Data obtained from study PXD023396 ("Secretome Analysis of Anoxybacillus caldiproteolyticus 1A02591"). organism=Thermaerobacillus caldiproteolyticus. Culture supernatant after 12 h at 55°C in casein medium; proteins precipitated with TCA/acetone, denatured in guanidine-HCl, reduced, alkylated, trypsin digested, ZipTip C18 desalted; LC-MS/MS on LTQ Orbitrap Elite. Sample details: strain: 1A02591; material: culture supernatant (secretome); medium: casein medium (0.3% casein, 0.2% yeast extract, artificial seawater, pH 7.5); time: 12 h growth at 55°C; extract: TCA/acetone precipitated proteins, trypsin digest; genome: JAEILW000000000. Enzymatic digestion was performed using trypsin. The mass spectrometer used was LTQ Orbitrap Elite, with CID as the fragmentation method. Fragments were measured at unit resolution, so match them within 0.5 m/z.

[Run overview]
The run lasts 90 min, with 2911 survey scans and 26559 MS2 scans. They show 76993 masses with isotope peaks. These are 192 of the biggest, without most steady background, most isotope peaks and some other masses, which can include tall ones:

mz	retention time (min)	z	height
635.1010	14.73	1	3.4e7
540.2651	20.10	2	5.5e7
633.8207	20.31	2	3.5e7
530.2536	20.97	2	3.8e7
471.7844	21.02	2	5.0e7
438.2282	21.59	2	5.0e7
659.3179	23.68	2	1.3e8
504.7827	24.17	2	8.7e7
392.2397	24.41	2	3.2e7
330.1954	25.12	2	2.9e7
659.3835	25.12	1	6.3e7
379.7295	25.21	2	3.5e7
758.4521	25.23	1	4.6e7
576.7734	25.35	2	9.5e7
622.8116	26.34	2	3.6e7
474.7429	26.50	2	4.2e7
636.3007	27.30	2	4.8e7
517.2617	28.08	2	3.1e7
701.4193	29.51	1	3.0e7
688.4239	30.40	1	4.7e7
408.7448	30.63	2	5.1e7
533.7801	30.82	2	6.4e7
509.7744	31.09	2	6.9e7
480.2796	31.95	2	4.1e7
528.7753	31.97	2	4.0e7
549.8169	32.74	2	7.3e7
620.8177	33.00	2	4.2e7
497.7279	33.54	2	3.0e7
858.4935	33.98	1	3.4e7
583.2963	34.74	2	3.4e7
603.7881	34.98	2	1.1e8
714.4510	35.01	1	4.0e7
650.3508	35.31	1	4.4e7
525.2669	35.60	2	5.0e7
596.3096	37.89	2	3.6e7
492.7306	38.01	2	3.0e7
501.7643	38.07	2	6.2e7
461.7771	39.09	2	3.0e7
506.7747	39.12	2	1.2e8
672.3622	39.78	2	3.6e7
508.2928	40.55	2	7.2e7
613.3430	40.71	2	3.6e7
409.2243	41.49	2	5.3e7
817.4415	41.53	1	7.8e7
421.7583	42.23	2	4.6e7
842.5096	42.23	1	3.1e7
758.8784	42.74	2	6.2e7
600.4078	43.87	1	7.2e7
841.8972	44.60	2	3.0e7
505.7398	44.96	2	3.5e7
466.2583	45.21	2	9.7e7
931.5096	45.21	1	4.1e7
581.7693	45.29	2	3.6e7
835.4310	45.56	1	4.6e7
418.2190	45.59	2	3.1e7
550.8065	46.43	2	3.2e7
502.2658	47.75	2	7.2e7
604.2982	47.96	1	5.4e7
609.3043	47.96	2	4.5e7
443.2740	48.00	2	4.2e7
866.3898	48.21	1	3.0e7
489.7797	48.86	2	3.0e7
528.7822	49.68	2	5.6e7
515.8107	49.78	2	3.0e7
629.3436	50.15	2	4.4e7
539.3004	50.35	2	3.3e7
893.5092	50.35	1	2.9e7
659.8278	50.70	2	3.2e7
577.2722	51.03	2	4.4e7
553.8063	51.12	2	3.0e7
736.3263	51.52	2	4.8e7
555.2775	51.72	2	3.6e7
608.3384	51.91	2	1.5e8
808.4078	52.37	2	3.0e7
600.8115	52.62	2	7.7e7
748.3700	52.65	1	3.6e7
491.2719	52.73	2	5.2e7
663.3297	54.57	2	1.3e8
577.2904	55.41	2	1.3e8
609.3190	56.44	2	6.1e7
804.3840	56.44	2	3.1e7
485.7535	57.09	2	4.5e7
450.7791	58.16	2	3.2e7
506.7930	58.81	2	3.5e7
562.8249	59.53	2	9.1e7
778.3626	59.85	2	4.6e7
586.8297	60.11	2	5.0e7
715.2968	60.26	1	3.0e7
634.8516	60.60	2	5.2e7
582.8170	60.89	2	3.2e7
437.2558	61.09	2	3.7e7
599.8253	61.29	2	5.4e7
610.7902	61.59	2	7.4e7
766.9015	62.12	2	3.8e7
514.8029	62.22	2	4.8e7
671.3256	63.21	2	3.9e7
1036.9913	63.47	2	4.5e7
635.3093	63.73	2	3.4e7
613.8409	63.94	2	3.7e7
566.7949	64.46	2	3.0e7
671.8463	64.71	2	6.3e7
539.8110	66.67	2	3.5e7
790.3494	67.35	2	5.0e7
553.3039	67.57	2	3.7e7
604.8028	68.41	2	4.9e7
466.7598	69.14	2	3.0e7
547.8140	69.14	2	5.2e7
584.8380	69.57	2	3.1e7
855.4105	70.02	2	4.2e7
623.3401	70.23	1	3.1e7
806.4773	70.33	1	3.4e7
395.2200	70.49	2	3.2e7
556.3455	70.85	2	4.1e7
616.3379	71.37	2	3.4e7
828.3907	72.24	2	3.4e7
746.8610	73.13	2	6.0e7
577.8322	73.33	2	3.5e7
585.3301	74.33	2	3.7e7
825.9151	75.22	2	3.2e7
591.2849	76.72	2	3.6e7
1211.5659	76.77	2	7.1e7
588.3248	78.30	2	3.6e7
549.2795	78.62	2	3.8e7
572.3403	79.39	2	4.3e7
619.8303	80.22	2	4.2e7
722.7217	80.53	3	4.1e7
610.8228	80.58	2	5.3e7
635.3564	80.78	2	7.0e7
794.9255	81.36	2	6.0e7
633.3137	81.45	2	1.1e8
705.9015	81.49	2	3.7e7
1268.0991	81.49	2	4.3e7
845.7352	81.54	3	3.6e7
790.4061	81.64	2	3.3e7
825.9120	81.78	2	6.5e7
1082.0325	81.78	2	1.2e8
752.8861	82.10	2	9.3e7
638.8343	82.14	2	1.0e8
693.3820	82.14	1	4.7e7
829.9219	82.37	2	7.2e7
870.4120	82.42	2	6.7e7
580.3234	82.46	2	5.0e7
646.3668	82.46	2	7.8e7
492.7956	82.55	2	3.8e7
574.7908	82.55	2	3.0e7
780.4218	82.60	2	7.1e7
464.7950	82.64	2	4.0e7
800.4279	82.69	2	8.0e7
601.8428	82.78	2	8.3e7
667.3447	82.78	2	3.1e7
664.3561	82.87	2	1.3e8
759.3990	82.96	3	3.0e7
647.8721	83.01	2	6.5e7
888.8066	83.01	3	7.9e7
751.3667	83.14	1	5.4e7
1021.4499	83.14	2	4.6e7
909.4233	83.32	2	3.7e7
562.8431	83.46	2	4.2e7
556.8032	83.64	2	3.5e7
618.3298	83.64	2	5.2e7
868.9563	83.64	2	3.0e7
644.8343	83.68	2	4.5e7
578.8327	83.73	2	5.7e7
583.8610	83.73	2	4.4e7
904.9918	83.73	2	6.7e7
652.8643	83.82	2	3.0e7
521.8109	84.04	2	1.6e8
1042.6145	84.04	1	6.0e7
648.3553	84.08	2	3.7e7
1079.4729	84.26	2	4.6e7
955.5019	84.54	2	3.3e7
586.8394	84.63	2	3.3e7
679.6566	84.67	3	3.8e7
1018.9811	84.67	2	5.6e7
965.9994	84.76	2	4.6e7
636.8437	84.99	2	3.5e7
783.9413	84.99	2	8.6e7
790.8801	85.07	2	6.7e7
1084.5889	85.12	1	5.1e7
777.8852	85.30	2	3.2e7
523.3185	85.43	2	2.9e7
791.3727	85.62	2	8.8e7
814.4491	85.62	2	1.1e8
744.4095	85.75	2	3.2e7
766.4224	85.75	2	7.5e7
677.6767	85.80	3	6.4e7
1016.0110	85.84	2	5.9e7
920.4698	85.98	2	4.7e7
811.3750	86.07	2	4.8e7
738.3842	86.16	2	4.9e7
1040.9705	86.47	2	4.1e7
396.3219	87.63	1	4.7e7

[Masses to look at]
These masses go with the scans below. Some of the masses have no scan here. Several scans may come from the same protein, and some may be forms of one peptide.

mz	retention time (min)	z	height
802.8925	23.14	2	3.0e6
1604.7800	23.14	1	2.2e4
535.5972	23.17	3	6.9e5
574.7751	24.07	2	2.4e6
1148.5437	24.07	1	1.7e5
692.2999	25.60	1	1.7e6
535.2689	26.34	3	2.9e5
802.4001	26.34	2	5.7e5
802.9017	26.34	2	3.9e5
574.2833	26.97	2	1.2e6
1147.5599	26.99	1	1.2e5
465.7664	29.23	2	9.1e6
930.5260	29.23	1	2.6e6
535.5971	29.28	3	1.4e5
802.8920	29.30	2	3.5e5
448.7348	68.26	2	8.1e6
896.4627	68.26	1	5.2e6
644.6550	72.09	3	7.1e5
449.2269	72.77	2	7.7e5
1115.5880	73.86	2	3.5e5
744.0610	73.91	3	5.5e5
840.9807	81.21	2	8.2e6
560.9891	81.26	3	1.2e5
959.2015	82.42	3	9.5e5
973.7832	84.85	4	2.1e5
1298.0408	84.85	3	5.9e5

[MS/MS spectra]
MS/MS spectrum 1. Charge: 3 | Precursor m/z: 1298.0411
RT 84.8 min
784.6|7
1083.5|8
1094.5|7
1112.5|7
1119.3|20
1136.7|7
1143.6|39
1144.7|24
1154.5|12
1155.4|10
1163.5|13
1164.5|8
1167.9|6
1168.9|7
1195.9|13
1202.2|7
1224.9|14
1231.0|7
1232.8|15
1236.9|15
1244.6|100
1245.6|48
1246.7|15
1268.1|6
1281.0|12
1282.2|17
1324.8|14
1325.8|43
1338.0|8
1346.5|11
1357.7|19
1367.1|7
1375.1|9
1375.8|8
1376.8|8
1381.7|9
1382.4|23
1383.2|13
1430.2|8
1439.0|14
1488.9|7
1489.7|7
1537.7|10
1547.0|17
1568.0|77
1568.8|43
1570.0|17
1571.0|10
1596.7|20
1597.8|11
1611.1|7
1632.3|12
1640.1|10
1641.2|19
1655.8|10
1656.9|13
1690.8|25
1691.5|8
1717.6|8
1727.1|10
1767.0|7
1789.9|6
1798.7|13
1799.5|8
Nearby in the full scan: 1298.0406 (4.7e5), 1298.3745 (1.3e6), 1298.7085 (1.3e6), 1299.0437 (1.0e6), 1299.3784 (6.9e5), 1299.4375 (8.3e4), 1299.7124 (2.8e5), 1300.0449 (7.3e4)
Possible peptides:
* AIIGSATSTNTLAQVQVAQDNKIPLITPTGTNPTITNK: highly likely
Source protein: Branched-chain amino acid transport system substrate-binding protein (HNR31_002564, A0A7V9Z872, Thermaerobacillus caldiproteolyticus)
Peak labels: 1143.6 (y11), 1244.6 (y12), 1357.7 (y13), 1568.0 (y15), 1083.5 (y20++), 1119.3 (y21++), 1168.9 (y22++), 1232.8 (y23++), 1282.2 (y24++), 1346.5 (y25++), 1381.7 (y26++), 1488.9 (y28++), 1596.7 (y30++), 1640.1 (y31++), 1690.8 (y32++), 1236.9 (y36+++), 1655.8 (b17), 1727.1 (b18), 1163.5 (b23++), 1268.1 (b25++), 1324.8 (b26++), 1375.1 (b27++), 1112.5 (b12-H2O), 1144.7 (y11 M+1), 1245.6 (y12 M+1), 1656.9 (b17 M+1)

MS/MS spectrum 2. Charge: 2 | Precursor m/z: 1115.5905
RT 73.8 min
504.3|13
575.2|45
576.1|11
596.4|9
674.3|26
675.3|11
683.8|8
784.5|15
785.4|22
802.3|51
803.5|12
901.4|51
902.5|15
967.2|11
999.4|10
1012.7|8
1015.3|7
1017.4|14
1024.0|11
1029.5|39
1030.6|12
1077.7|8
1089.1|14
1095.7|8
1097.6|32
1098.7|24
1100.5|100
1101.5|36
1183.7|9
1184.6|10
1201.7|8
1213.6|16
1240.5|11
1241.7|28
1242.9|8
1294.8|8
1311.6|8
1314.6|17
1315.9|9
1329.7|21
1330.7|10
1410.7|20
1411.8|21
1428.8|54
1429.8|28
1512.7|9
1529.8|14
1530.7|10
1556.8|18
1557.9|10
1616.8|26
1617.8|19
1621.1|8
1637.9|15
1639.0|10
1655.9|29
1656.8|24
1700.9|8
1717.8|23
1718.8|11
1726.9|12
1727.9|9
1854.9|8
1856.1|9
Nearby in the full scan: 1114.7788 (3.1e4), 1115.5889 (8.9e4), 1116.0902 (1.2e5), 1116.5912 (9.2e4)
Possible peptides:
* AIIGSATSTNTLAQVQVAQDNK: almost certain
Source protein: Branched-chain amino acid transport system substrate-binding protein (HNR31_002564, A0A7V9Z872, Thermaerobacillus caldiproteolyticus)
Peak labels: 504.3 (y4), 575.2 (y5), 674.3 (y6), 802.3 (y7), 901.4 (y8), 1029.5 (y9), 1100.5 (y10), 1213.6 (y11), 1314.6 (y12), 1428.8 (y13), 1529.8 (y14), 1616.8 (y15), 1717.8 (y16), 967.2 (y19++), 1024.0 (y20++), 1017.4 (b11), 1201.7 (b13), 1329.7 (b14), 1556.8 (b16), 1655.9 (b17), 1726.9 (b18), 1854.9 (b19), 1512.7 (y14-NH3), 1700.9 (y16-NH3), 596.4 (b7-H2O), 784.5 (b9-H2O), 999.4 (b11-H2O), 1184.6 (b13-NH3), 1311.6 (b14-H2O), 1411.8 (b15-NH3), 1637.9 (b17-H2O), 785.4 (y7-NH3 or b9-NH3), 1410.7 (b15-H2O or y13-H2O), 576.1 (y5 M+1), 675.3 (y6 M+1), 803.5 (y7 M+1), 902.5 (y8 M+1), 1030.6 (y9 M+1), 1101.5 (y10 M+1), 1330.7 (b14 M+1), 1429.8 (y13 M+1), 1530.7 (y14 M+1), 1557.9 (b16 M+1), 1617.8 (y15 M+1), 1639.0 (b17-H2O M+1), 1656.8 (b17 M+1), 1718.8 (y16 M+1), 1727.9 (b18 M+1), 1856.1 (b19 M+1)

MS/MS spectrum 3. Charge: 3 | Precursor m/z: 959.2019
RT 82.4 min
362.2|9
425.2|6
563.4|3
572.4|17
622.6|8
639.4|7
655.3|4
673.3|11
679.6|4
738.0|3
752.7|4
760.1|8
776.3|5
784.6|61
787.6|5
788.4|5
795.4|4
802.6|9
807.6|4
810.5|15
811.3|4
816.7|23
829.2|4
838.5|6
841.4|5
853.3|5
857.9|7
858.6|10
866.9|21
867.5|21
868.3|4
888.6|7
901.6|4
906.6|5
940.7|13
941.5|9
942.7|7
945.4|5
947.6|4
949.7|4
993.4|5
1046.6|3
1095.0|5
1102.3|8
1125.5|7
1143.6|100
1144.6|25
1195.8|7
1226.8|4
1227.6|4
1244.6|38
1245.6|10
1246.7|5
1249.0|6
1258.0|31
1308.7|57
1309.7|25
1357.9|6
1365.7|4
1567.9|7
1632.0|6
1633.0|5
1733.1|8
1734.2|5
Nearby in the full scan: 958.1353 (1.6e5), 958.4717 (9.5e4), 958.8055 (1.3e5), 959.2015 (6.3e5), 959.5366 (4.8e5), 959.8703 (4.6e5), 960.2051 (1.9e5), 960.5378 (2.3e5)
Relative to scan 1, the neutral mass is about 1016.52 Da lighter. Shared peaks include that scan's y11, y12, y13 and y15. Shifted by that mass, divided by the ion's charge: that scan's b17 to 639.4 (b6 here), b25++ to 760.1 (b14++ here), b26++ to 816.7 (b15++ here), b27++ to 866.9 (b16++ here).
Possible peptides:
* LAQVQVAQDNKIPLITPTGTNPTITNK: almost certain
Source protein: Branched-chain amino acid transport system substrate-binding protein (HNR31_002564, A0A7V9Z872, Thermaerobacillus caldiproteolyticus)
Peak labels: 362.2 (y3), 673.3 (y6), 787.6 (y7), 888.6 (y8), 945.4 (y9), 1046.6 (y10), 1143.6 (y11), 572.4 (y11++), 1244.6 (y12), 1357.9 (y13), 679.6 (y13++), 1567.9 (y15), 784.6 (y15++), 639.4 (b6), 838.5 (b8), 1195.8 (b11), 1308.7 (b12), 760.1 (b14++), 1632.0 (b15), 816.7 (b15++), 1733.1 (b16), 866.9 (b16++), 1102.3 (b21++), 1258.0 (b24++), 1125.5 (y11-H2O), 1226.8 (y12-H2O), 1227.6 (y12-NH3), 807.6 (b15-H2O++), 906.6 (b17-H2O++), 810.5 (a8), 1144.6 (y11 M+1), 1245.6 (y12 M+1), 1309.7 (b12 M+1), 1633.0 (b15 M+1), 1734.2 (b16 M+1)

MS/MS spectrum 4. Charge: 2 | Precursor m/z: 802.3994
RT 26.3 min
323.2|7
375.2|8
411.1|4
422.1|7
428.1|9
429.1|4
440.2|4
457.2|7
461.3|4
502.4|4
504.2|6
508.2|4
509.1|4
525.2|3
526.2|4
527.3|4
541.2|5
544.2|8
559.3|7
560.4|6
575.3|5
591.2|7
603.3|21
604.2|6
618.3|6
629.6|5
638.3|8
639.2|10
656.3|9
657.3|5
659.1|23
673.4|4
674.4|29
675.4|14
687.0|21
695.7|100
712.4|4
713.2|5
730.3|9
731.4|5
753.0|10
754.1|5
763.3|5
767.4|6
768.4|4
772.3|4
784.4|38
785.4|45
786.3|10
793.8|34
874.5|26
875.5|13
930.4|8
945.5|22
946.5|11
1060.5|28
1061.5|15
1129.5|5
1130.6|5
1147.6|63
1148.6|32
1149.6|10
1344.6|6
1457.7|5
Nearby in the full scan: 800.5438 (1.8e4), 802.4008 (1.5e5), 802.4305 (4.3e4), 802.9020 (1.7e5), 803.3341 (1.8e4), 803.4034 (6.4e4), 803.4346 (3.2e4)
Possible peptides:
* VDNKSDAAEATNGAIK: almost certain
Source protein: Branched-chain amino acid transport system substrate-binding protein (HNR31_002564, A0A7V9Z872, Thermaerobacillus caldiproteolyticus)
Peak labels: 502.4 (y5), 603.3 (y6), 674.4 (y7), 874.5 (y9), 945.5 (y10), 1060.5 (y11), 1147.6 (y12), 638.3 (y13++), 695.7 (y14++), 753.0 (y15++), 457.2 (b4), 544.2 (b5), 659.1 (b6), 730.3 (b7), 930.4 (b9), 1344.6 (b14), 1457.7 (b15), 656.3 (y7-H2O), 1129.5 (y12-H2O), 1130.6 (y12-NH3), 440.2 (b4-NH3), 526.2 (b5-H2O), 527.3 (b5-NH3), 712.4 (b7-H2O), 713.2 (b7-NH3), 784.4 (b8-NH3), 793.8 (prec-H2O++), 604.2 (y6 M+1), 675.4 (y7 M+1), 731.4 (b7 M+1), 875.5 (y9 M+1), 946.5 (y10 M+1), 1061.5 (y11 M+1), 1148.6 (y12 M+1)

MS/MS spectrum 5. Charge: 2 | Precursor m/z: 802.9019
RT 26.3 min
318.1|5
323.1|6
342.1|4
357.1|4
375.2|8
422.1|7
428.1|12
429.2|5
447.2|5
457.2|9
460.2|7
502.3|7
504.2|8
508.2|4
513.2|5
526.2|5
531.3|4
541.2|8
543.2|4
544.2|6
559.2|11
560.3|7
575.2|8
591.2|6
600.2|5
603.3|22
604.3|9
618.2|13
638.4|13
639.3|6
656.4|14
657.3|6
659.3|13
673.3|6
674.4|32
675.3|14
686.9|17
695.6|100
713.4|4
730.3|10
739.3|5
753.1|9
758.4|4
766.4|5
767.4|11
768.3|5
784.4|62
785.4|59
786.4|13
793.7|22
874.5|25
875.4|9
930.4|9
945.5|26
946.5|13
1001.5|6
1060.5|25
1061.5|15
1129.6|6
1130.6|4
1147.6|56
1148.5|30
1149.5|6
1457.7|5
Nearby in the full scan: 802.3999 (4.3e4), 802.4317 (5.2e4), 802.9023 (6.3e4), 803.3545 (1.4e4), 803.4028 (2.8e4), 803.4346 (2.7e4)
Possible peptides:
* VDNKSDAAEATNGAIK at M+1: almost certain
Source protein: Branched-chain amino acid transport system substrate-binding protein (HNR31_002564, A0A7V9Z872, Thermaerobacillus caldiproteolyticus)
Peak labels: 502.3 (y5), 603.3 (y6), 674.4 (y7), 874.5 (y9), 945.5 (y10), 1060.5 (y11), 1147.6 (y12), 638.4 (y13++), 695.6 (y14++), 753.1 (y15++), 457.2 (b4), 544.2 (b5), 659.3 (b6), 730.3 (b7), 930.4 (b9), 1001.5 (b10), 1457.7 (b15), 656.4 (y7-H2O), 1129.6 (y12-H2O), 526.2 (b5-H2O), 713.4 (b7-NH3), 784.4 (b8-NH3), 793.7 (prec-H2O++), 604.3 (y6 M+1), 675.3 (y7 M+1), 875.4 (y9 M+1), 946.5 (y10 M+1), 1061.5 (y11 M+1), 1148.5 (y12 M+1)

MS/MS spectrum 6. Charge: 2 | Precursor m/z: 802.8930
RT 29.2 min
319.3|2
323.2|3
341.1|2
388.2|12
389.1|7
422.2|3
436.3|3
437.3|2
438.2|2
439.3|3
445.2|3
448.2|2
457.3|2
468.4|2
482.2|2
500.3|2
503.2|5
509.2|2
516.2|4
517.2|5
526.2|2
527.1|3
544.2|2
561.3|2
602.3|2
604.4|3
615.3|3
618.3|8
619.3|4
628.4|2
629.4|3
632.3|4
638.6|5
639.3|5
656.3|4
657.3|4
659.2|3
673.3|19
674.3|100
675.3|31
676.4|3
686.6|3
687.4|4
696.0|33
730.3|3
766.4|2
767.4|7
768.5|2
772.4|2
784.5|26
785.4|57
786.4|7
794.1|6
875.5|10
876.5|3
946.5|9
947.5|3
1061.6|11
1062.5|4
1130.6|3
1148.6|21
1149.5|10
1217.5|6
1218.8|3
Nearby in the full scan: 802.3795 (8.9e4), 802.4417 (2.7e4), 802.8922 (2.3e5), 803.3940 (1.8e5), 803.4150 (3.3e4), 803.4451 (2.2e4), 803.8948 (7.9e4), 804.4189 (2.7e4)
Relative to scan 4, this peptide measures about 0.99 Da heavier. The peaks in common include scan 4's b4, b5, b6, b7 and y14++.
Possible peptides:
* VDNKSDAAEATN[Deamidated]GAIK: almost certain
Source protein: Branched-chain amino acid transport system substrate-binding protein (HNR31_002564, A0A7V9Z872, Thermaerobacillus caldiproteolyticus)
Peak labels: 388.2 (y4), 503.2 (y5), 604.4 (y6), 875.5 (y9), 946.5 (y10), 1061.6 (y11), 1148.6 (y12), 696.0 (y14++), 457.3 (b4), 544.2 (b5), 659.2 (b6), 730.3 (b7), 1217.5 (b12), 673.3 (b14++), 1130.6 (y12-H2O), 439.3 (b4-H2O), 526.2 (b5-H2O), 784.5 (b8-NH3), 516.2 (a5), 876.5 (y9 M+1), 947.5 (y10 M+1), 1062.5 (y11 M+1), 1149.5 (y12 M+1)

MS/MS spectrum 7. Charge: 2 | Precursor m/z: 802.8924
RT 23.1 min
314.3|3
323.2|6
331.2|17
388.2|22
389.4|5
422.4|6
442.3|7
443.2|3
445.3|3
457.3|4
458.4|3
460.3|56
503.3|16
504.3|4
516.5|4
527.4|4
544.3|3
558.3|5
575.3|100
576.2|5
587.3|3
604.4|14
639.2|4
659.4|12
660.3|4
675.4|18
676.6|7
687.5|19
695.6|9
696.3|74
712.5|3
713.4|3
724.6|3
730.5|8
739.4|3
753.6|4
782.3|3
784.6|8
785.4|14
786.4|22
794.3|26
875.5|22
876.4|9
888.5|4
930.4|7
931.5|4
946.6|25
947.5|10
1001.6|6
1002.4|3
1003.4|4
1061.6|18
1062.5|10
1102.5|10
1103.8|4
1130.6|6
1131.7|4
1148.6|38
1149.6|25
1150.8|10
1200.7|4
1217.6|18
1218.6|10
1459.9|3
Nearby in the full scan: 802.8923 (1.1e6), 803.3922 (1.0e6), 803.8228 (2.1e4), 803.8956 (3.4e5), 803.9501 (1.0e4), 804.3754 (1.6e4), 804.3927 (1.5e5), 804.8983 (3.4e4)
Same precursor as scan 6, but 6 min earlier. Shared peaks include scan 6's y4, y5, y6, y9, y10, y11, y12 and y14++.
Possible peptides:
* VDNKSDAAEATN[Deamidated]GAIK: almost certain
Source protein: Branched-chain amino acid transport system substrate-binding protein (HNR31_002564, A0A7V9Z872, Thermaerobacillus caldiproteolyticus)
Peak labels: 331.2 (y3), 388.2 (y4), 503.3 (y5), 604.4 (y6), 675.4 (y7), 875.5 (y9), 946.6 (y10), 1061.6 (y11), 1148.6 (y12), 696.3 (y14++), 753.6 (y15++), 457.3 (b4), 544.3 (b5), 659.4 (b6), 730.5 (b7), 930.4 (b9), 1001.6 (b10), 1102.5 (b11), 1217.6 (b12), 314.3 (y3-NH3), 587.3 (y6-NH3), 786.4 (y8-H2O), 1130.6 (y12-H2O), 527.4 (b5-NH3), 712.5 (b7-H2O), 713.4 (b7-NH3), 794.3 (prec-H2O++), 389.4 (y4 M+1), 504.3 (y5 M+1), 660.3 (b6 M+1), 676.6 (y7 M+1), 876.4 (y9 M+1), 931.5 (b9 M+1), 947.5 (y10 M+1), 1002.4 (b10 M+1), 1062.5 (y11 M+1), 1131.7 (y12-H2O M+1), 1149.6 (y12 M+1), 1218.6 (b12 M+1)

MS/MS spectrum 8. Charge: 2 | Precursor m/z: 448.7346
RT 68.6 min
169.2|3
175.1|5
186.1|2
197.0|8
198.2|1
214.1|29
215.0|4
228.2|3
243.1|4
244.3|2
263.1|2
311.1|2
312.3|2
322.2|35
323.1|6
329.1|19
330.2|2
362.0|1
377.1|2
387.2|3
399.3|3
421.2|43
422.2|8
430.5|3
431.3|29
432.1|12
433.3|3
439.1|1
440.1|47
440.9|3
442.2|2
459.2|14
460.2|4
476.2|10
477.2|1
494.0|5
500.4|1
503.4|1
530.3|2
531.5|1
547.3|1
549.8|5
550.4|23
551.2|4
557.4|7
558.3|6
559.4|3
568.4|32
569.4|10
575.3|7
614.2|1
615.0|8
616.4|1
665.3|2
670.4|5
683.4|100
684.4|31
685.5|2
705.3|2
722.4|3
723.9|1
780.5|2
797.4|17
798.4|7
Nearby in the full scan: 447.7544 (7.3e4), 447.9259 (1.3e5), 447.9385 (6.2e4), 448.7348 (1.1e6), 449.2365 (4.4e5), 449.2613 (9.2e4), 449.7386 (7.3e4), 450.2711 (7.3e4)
Possible peptides:
* VNDFVFR: almost certain
Source protein: Branched-chain amino acid transport system substrate-binding protein (HNR31_002564, A0A7V9Z872, Thermaerobacillus caldiproteolyticus)
Peak labels: 175.1 (y1), 322.2 (y2), 421.2 (y3), 568.4 (y4), 683.4 (y5), 797.4 (y6), 399.3 (y6++), 214.1 (b2), 329.1 (b3), 476.2 (b4), 575.3 (b5), 722.4 (b6), 665.3 (y5-H2O), 197.0 (b2-NH3), 311.1 (b3-H2O), 312.3 (b3-NH3), 459.2 (b4-NH3), 557.4 (b5-H2O), 705.3 (b6-NH3), 440.1 (prec-H2O++), 422.2 (y3 M+1), 460.2 (b4-NH3 M+1), 477.2 (b4 M+1), 569.4 (y4 M+1), 684.4 (y5 M+1), 798.4 (y6 M+1)

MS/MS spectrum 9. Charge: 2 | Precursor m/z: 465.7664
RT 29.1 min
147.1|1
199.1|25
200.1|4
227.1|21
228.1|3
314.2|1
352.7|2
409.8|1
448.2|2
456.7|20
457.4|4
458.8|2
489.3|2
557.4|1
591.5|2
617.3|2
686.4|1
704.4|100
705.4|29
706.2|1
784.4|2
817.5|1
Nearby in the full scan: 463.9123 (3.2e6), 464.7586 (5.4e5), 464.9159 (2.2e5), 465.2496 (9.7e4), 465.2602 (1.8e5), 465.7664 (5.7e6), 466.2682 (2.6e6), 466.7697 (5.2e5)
Possible peptides:
* LISQDQVK: almost certain
Source protein: Branched-chain amino acid transport system substrate-binding protein (HNR31_002564, A0A7V9Z872, Thermaerobacillus caldiproteolyticus)
Peak labels: 147.1 (y1), 617.3 (y5), 704.4 (y6), 227.1 (b2), 314.2 (b3), 784.4 (b7), 199.1 (a2), 456.7 (prec-H2O++), 705.4 (y6 M+1)

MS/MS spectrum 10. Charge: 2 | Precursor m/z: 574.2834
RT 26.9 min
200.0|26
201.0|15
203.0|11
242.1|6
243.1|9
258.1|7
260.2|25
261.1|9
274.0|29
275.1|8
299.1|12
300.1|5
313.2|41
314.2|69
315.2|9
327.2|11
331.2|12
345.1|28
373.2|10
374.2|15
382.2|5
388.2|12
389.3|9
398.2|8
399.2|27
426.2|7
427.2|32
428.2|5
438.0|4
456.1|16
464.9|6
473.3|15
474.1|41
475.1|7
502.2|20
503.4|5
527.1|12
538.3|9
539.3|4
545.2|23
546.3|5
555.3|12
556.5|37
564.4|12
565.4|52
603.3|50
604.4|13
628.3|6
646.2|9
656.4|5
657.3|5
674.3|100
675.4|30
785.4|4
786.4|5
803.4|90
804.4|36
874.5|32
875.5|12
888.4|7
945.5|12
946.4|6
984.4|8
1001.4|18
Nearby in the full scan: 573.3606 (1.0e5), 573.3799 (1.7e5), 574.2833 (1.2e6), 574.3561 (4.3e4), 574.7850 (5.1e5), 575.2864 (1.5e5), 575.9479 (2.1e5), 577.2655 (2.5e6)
Compared with scan 4, this peptide measures about 456.23 Da lighter. Shared peaks include scan 4's y5, y6, y7, y9 and y10. Moved by the same mass: that scan's b6 to 203.0 (b2 here), b7 to 274.0 (b3 here), b9 to 474.1 (b5 here), b14 to 888.4 (b10 here), b15 to 1001.4 (b11 here).
Possible peptides:
* SDAAEATNGAIK: almost certain
Source protein: Branched-chain amino acid transport system substrate-binding protein (HNR31_002564, A0A7V9Z872, Thermaerobacillus caldiproteolyticus)
Peak labels: 260.2 (y2), 331.2 (y3), 388.2 (y4), 502.2 (y5), 603.3 (y6), 674.3 (y7), 803.4 (y8), 874.5 (y9), 945.5 (y10), 473.3 (y10++), 203.0 (b2), 274.0 (b3), 345.1 (b4), 474.1 (b5), 545.2 (b6), 646.2 (b7), 888.4 (b10), 1001.4 (b11), 242.1 (y2-H2O), 243.1 (y2-NH3), 313.2 (y3-H2O), 314.2 (y3-NH3), 656.4 (y7-H2O), 785.4 (y8-H2O), 786.4 (y8-NH3), 327.2 (b4-H2O), 456.1 (b5-H2O), 527.1 (b6-H2O), 628.3 (b7-H2O), 984.4 (b11-NH3), 565.4 (prec-H2O++), 475.1 (b5 M+1), 546.3 (b6 M+1), 604.4 (y6 M+1), 675.4 (y7 M+1), 804.4 (y8 M+1), 875.5 (y9 M+1), 946.4 (y10 M+1)

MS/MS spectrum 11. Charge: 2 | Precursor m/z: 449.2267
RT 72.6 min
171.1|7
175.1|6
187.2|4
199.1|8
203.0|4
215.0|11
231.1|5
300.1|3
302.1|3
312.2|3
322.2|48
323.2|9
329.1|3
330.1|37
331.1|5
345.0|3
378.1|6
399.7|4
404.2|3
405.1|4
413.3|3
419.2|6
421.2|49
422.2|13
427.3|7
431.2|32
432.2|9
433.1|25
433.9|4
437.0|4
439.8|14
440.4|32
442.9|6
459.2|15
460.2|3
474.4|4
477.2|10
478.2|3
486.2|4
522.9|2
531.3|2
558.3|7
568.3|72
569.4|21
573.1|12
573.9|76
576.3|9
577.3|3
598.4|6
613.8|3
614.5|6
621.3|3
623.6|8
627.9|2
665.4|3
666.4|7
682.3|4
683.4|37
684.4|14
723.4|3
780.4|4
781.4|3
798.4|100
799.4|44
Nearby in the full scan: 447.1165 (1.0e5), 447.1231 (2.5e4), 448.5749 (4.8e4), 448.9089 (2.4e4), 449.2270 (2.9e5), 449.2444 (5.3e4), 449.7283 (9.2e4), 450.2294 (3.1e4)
Against scan 8, this peptide measures about 0.98 Da heavier. Shared peaks include scan 8's y1, y2, y3, y4 and y5.
Possible peptides:
* VN[Deamidated]DFVFR: almost certain
Source protein: Branched-chain amino acid transport system substrate-binding protein (HNR31_002564, A0A7V9Z872, Thermaerobacillus caldiproteolyticus)
Peak labels: 175.1 (y1), 322.2 (y2), 421.2 (y3), 568.3 (y4), 683.4 (y5), 798.4 (y6), 215.0 (b2), 330.1 (b3), 477.2 (b4), 576.3 (b5), 723.4 (b6), 404.2 (y3-NH3), 665.4 (y5-H2O), 666.4 (y5-NH3), 780.4 (y6-H2O), 312.2 (b3-H2O), 459.2 (b4-H2O), 558.3 (b5-H2O), 187.2 (a2), 302.1 (a3), 440.4 (prec-H2O++), 422.2 (y3 M+1), 478.2 (b4 M+1), 569.4 (y4 M+1), 577.3 (b5 M+1), 684.4 (y5 M+1), 799.4 (y6 M+1)

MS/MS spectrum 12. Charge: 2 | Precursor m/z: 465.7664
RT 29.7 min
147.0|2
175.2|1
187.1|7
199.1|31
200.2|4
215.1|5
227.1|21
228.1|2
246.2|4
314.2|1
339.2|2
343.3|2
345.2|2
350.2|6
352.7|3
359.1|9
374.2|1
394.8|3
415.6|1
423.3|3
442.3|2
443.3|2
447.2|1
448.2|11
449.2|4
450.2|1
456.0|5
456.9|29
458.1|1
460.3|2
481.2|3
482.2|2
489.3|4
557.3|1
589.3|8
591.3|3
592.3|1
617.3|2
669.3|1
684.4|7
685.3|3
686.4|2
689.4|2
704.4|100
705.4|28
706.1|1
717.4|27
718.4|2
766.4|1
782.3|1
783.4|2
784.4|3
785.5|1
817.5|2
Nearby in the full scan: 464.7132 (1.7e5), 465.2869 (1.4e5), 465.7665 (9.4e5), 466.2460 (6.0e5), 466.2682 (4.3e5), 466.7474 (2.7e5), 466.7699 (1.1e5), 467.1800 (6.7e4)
The same precursor as scan 9. The peaks in common include that scan's b2, b7, y5 and y6.
Possible peptides:
* LISQDQVK: almost certain
Source protein: Branched-chain amino acid transport system substrate-binding protein (HNR31_002564, A0A7V9Z872, Thermaerobacillus caldiproteolyticus)
Peak labels: 246.2 (y2), 489.3 (y4), 617.3 (y5), 704.4 (y6), 352.7 (y6++), 817.5 (y7), 227.1 (b2), 685.3 (b6), 784.4 (b7), 199.1 (a2), 456.9 (prec-H2O++), 705.4 (y6 M+1), 785.5 (b7 M+1)

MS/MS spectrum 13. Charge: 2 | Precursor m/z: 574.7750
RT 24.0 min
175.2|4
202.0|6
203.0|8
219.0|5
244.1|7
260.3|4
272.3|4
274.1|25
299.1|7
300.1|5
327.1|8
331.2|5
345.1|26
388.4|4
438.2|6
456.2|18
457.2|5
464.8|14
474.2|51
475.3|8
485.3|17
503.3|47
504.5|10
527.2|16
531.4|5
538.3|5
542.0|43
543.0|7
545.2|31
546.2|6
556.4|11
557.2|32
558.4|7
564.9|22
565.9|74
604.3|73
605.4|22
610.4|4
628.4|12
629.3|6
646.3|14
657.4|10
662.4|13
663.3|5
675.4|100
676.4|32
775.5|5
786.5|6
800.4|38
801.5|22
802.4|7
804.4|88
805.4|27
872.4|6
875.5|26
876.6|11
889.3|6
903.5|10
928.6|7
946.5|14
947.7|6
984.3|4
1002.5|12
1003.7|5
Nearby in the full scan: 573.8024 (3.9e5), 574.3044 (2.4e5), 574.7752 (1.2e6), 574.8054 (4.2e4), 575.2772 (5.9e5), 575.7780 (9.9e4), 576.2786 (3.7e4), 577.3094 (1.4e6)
Against scan 10, the neutral mass is about 0.98 Da heavier. Shared peaks include that scan's b2, b3, b4, b5, b6, b7, y2 and y3.
Possible peptides:
* SDAAEATN[Deamidated]GAIK: almost certain
Source protein: Branched-chain amino acid transport system substrate-binding protein (HNR31_002564, A0A7V9Z872, Thermaerobacillus caldiproteolyticus)
Peak labels: 260.3 (y2), 331.2 (y3), 503.3 (y5), 604.3 (y6), 675.4 (y7), 804.4 (y8), 875.5 (y9), 438.2 (y9++), 946.5 (y10), 531.4 (y11++), 203.0 (b2), 274.1 (b3), 345.1 (b4), 474.2 (b5), 545.2 (b6), 646.3 (b7), 889.3 (b10), 1002.5 (b11), 485.3 (y5-H2O), 657.4 (y7-H2O), 786.5 (y8-H2O), 464.8 (y10-H2O++), 327.1 (b4-H2O), 456.2 (b5-H2O), 527.2 (b6-H2O), 628.4 (b7-H2O), 800.4 (b9-H2O), 872.4 (b10-NH3), 984.3 (b11-H2O), 175.2 (a2), 565.9 (prec-H2O++), 475.3 (b5 M+1), 504.5 (y5 M+1), 546.2 (b6 M+1), 605.4 (y6 M+1), 676.4 (y7 M+1), 801.5 (b9-H2O M+1), 805.4 (y8 M+1), 876.6 (y9 M+1), 947.7 (y10 M+1)

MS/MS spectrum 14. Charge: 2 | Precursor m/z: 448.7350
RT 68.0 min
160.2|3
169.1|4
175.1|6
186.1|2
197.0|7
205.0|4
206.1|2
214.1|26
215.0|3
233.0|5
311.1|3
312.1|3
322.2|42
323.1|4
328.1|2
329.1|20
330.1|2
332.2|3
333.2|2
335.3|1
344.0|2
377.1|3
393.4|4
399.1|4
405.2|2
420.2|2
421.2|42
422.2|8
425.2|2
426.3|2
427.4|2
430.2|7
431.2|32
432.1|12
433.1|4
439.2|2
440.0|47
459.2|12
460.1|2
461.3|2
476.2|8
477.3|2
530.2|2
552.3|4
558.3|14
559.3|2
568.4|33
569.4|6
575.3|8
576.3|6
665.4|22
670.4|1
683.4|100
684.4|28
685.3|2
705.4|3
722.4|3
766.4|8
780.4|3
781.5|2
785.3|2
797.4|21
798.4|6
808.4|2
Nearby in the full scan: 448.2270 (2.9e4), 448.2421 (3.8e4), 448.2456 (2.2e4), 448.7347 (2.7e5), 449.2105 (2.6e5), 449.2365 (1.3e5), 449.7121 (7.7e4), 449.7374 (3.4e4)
Same precursor as scan 8. Recurring here: scan 8's b5, b6, y1, y2, y3, y4, y5 and y6.
Possible peptides:
* VNDFVFR: almost certain
Source protein: Branched-chain amino acid transport system substrate-binding protein (HNR31_002564, A0A7V9Z872, Thermaerobacillus caldiproteolyticus)
Peak labels: 175.1 (y1), 322.2 (y2), 421.2 (y3), 568.4 (y4), 683.4 (y5), 797.4 (y6), 214.1 (b2), 329.1 (b3), 476.2 (b4), 575.3 (b5), 722.4 (b6), 665.4 (y5-H2O), 780.4 (y6-NH3), 197.0 (b2-NH3), 311.1 (b3-H2O), 459.2 (b4-NH3), 558.3 (b5-NH3), 705.4 (b6-NH3), 440.0 (prec-H2O++), 422.2 (y3 M+1), 460.1 (b4-NH3 M+1), 477.3 (b4 M+1), 559.3 (b5-NH3 M+1), 569.4 (y4 M+1), 684.4 (y5 M+1), 781.5 (y6-NH3 M+1), 798.4 (y6 M+1)

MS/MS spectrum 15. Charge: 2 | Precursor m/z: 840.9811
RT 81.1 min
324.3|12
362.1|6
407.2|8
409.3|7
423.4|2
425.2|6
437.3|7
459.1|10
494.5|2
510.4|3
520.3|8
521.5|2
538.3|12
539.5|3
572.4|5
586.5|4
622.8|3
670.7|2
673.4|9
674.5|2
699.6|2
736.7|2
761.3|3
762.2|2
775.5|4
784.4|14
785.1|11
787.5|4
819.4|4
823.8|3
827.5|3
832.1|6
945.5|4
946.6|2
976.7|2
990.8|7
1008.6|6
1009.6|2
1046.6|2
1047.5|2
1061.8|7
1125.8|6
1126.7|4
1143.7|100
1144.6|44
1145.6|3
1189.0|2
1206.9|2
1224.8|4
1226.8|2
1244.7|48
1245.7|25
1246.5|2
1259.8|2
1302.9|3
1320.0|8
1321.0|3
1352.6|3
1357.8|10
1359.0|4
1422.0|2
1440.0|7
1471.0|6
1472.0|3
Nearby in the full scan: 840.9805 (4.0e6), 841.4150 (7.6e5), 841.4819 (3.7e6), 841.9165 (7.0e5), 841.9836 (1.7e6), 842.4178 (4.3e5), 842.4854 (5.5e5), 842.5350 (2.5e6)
Against scan 3, this peptide measures about 1194.64 Da lighter. The peaks in common include that scan's y7, y9, y10, y11, y11++, y12, y13 and y15++. Moved by the same mass: scan 3's b15 to 437.3 (b4 here), b16 to 538.3 (b5 here).
Possible peptides:
* IPLITPTGTNPTITNK: almost certain
Source protein: Branched-chain amino acid transport system substrate-binding protein (HNR31_002564, A0A7V9Z872, Thermaerobacillus caldiproteolyticus)
Peak labels: 362.1 (y3), 673.4 (y6), 787.5 (y7), 945.5 (y9), 1046.6 (y10), 1143.7 (y11), 572.4 (y11++), 1244.7 (y12), 1357.8 (y13), 1471.0 (y14), 784.4 (y15++), 324.3 (b3), 437.3 (b4), 538.3 (b5), 1008.6 (b10), 1320.0 (b13), 520.3 (b5-H2O), 775.5 (b8-H2O), 409.3 (a4), 510.4 (a5), 832.1 (prec-H2O++), 521.5 (b5-H2O M+1), 539.5 (b5 M+1), 674.5 (y6 M+1), 946.6 (y9 M+1), 1009.6 (b10 M+1), 1144.6 (y11 M+1), 1245.7 (y12 M+1), 1321.0 (b13 M+1), 1359.0 (y13 M+1), 1472.0 (y14 M+1)

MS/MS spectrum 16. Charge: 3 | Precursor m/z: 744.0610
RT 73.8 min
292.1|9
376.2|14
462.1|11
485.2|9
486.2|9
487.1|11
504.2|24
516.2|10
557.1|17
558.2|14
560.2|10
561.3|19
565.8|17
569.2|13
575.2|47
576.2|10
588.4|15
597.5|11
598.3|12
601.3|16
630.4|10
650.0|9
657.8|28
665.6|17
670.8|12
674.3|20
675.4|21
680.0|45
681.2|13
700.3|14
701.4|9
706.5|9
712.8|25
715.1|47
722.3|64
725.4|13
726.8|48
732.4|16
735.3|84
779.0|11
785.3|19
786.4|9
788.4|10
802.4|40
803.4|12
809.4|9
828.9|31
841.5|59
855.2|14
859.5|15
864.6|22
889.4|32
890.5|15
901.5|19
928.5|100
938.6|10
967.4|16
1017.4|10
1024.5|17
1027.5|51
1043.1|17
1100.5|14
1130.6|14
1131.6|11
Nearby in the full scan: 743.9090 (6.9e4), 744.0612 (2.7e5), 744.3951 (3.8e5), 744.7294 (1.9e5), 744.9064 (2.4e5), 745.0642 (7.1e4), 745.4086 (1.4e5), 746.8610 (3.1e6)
The same neutral mass as scan 2, at another charge and at about the same time. The peaks in common include scan 2's b11, y4, y5, y6, y8, y10 and y19++.
Possible peptides:
* AIIGSATSTNTLAQVQVAQDNK: almost certain
Source protein: Branched-chain amino acid transport system substrate-binding protein (HNR31_002564, A0A7V9Z872, Thermaerobacillus caldiproteolyticus)
Peak labels: 376.2 (y3), 504.2 (y4), 575.2 (y5), 674.3 (y6), 901.5 (y8), 1100.5 (y10), 657.8 (y12++), 809.4 (y15++), 859.5 (y16++), 938.6 (y18++), 967.4 (y19++), 1017.4 (b11), 1130.6 (b12), 565.8 (b12++), 601.3 (b13++), 779.0 (b16++), 828.9 (b17++), 486.2 (y4-H2O), 487.1 (y4-NH3), 715.1 (b15++ or y13++), 802.4 (y7 or b9), 576.2 (y5 M+1), 1131.6 (b12 M+1)

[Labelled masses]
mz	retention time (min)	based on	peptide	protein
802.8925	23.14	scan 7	VDNKSDAAEATN[Deamidated]GAIK	Branched-chain amino acid transport system substrate-binding protein (A0A7V9Z872)
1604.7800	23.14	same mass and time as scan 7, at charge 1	VDNKSDAAEATN[Deamidated]GAIK	Branched-chain amino acid transport system substrate-binding protein (A0A7V9Z872)
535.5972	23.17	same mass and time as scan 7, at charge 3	VDNKSDAAEATN[Deamidated]GAIK	Branched-chain amino acid transport system substrate-binding protein (A0A7V9Z872)
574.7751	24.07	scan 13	SDAAEATN[Deamidated]GAIK	Branched-chain amino acid transport system substrate-binding protein (A0A7V9Z872)
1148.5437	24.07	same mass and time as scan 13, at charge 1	SDAAEATN[Deamidated]GAIK	Branched-chain amino acid transport system substrate-binding protein (A0A7V9Z872)
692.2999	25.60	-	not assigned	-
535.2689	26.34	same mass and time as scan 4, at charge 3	VDNKSDAAEATNGAIK	Branched-chain amino acid transport system substrate-binding protein (A0A7V9Z872)
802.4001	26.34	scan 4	VDNKSDAAEATNGAIK	Branched-chain amino acid transport system substrate-binding protein (A0A7V9Z872)
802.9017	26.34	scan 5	VDNKSDAAEATNGAIK at M+1	Branched-chain amino acid transport system substrate-binding protein (A0A7V9Z872)
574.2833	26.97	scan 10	SDAAEATNGAIK	Branched-chain amino acid transport system substrate-binding protein (A0A7V9Z872)
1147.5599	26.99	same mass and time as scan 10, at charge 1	SDAAEATNGAIK	Branched-chain amino acid transport system substrate-binding protein (A0A7V9Z872)
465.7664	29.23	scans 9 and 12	LISQDQVK	Branched-chain amino acid transport system substrate-binding protein (A0A7V9Z872)
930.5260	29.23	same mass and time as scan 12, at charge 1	LISQDQVK	Branched-chain amino acid transport system substrate-binding protein (A0A7V9Z872)
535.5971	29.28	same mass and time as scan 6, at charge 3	VDNKSDAAEATN[Deamidated]GAIK	Branched-chain amino acid transport system substrate-binding protein (A0A7V9Z872)
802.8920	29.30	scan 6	VDNKSDAAEATN[Deamidated]GAIK	Branched-chain amino acid transport system substrate-binding protein (A0A7V9Z872)
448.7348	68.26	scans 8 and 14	VNDFVFR	Branched-chain amino acid transport system substrate-binding protein (A0A7V9Z872)
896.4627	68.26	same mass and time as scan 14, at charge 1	VNDFVFR	Branched-chain amino acid transport system substrate-binding protein (A0A7V9Z872)
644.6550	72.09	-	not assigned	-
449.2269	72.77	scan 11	VN[Deamidated]DFVFR	Branched-chain amino acid transport system substrate-binding protein (A0A7V9Z872)
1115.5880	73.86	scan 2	AIIGSATSTNTLAQVQVAQDNK	Branched-chain amino acid transport system substrate-binding protein (A0A7V9Z872)
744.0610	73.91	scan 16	AIIGSATSTNTLAQVQVAQDNK	Branched-chain amino acid transport system substrate-binding protein (A0A7V9Z872)
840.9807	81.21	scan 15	IPLITPTGTNPTITNK	Branched-chain amino acid transport system substrate-binding protein (A0A7V9Z872)
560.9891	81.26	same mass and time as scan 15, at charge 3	IPLITPTGTNPTITNK	Branched-chain amino acid transport system substrate-binding protein (A0A7V9Z872)
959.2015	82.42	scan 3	LAQVQVAQDNKIPLITPTGTNPTITNK	Branched-chain amino acid transport system substrate-binding protein (A0A7V9Z872)
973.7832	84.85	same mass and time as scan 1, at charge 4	AIIGSATSTNTLAQVQVAQDNKIPLITPTGTNPTITNK	Branched-chain amino acid transport system substrate-binding protein (A0A7V9Z872)
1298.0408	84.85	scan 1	AIIGSATSTNTLAQVQVAQDNKIPLITPTGTNPTITNK	Branched-chain amino acid transport system substrate-binding protein (A0A7V9Z872)

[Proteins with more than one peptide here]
- Scans 1, 2, 3, 4, 5, 6, 7, 8, 9, 10, 11, 12, 13, 14, 15 and 16: 8 peptides of Branched-chain amino acid transport system substrate-binding protein (HNR31_002564, A0A7V9Z872, Thermaerobacillus caldiproteolyticus). These scans cover residues 90-151 and 155-161 of its 397 residues.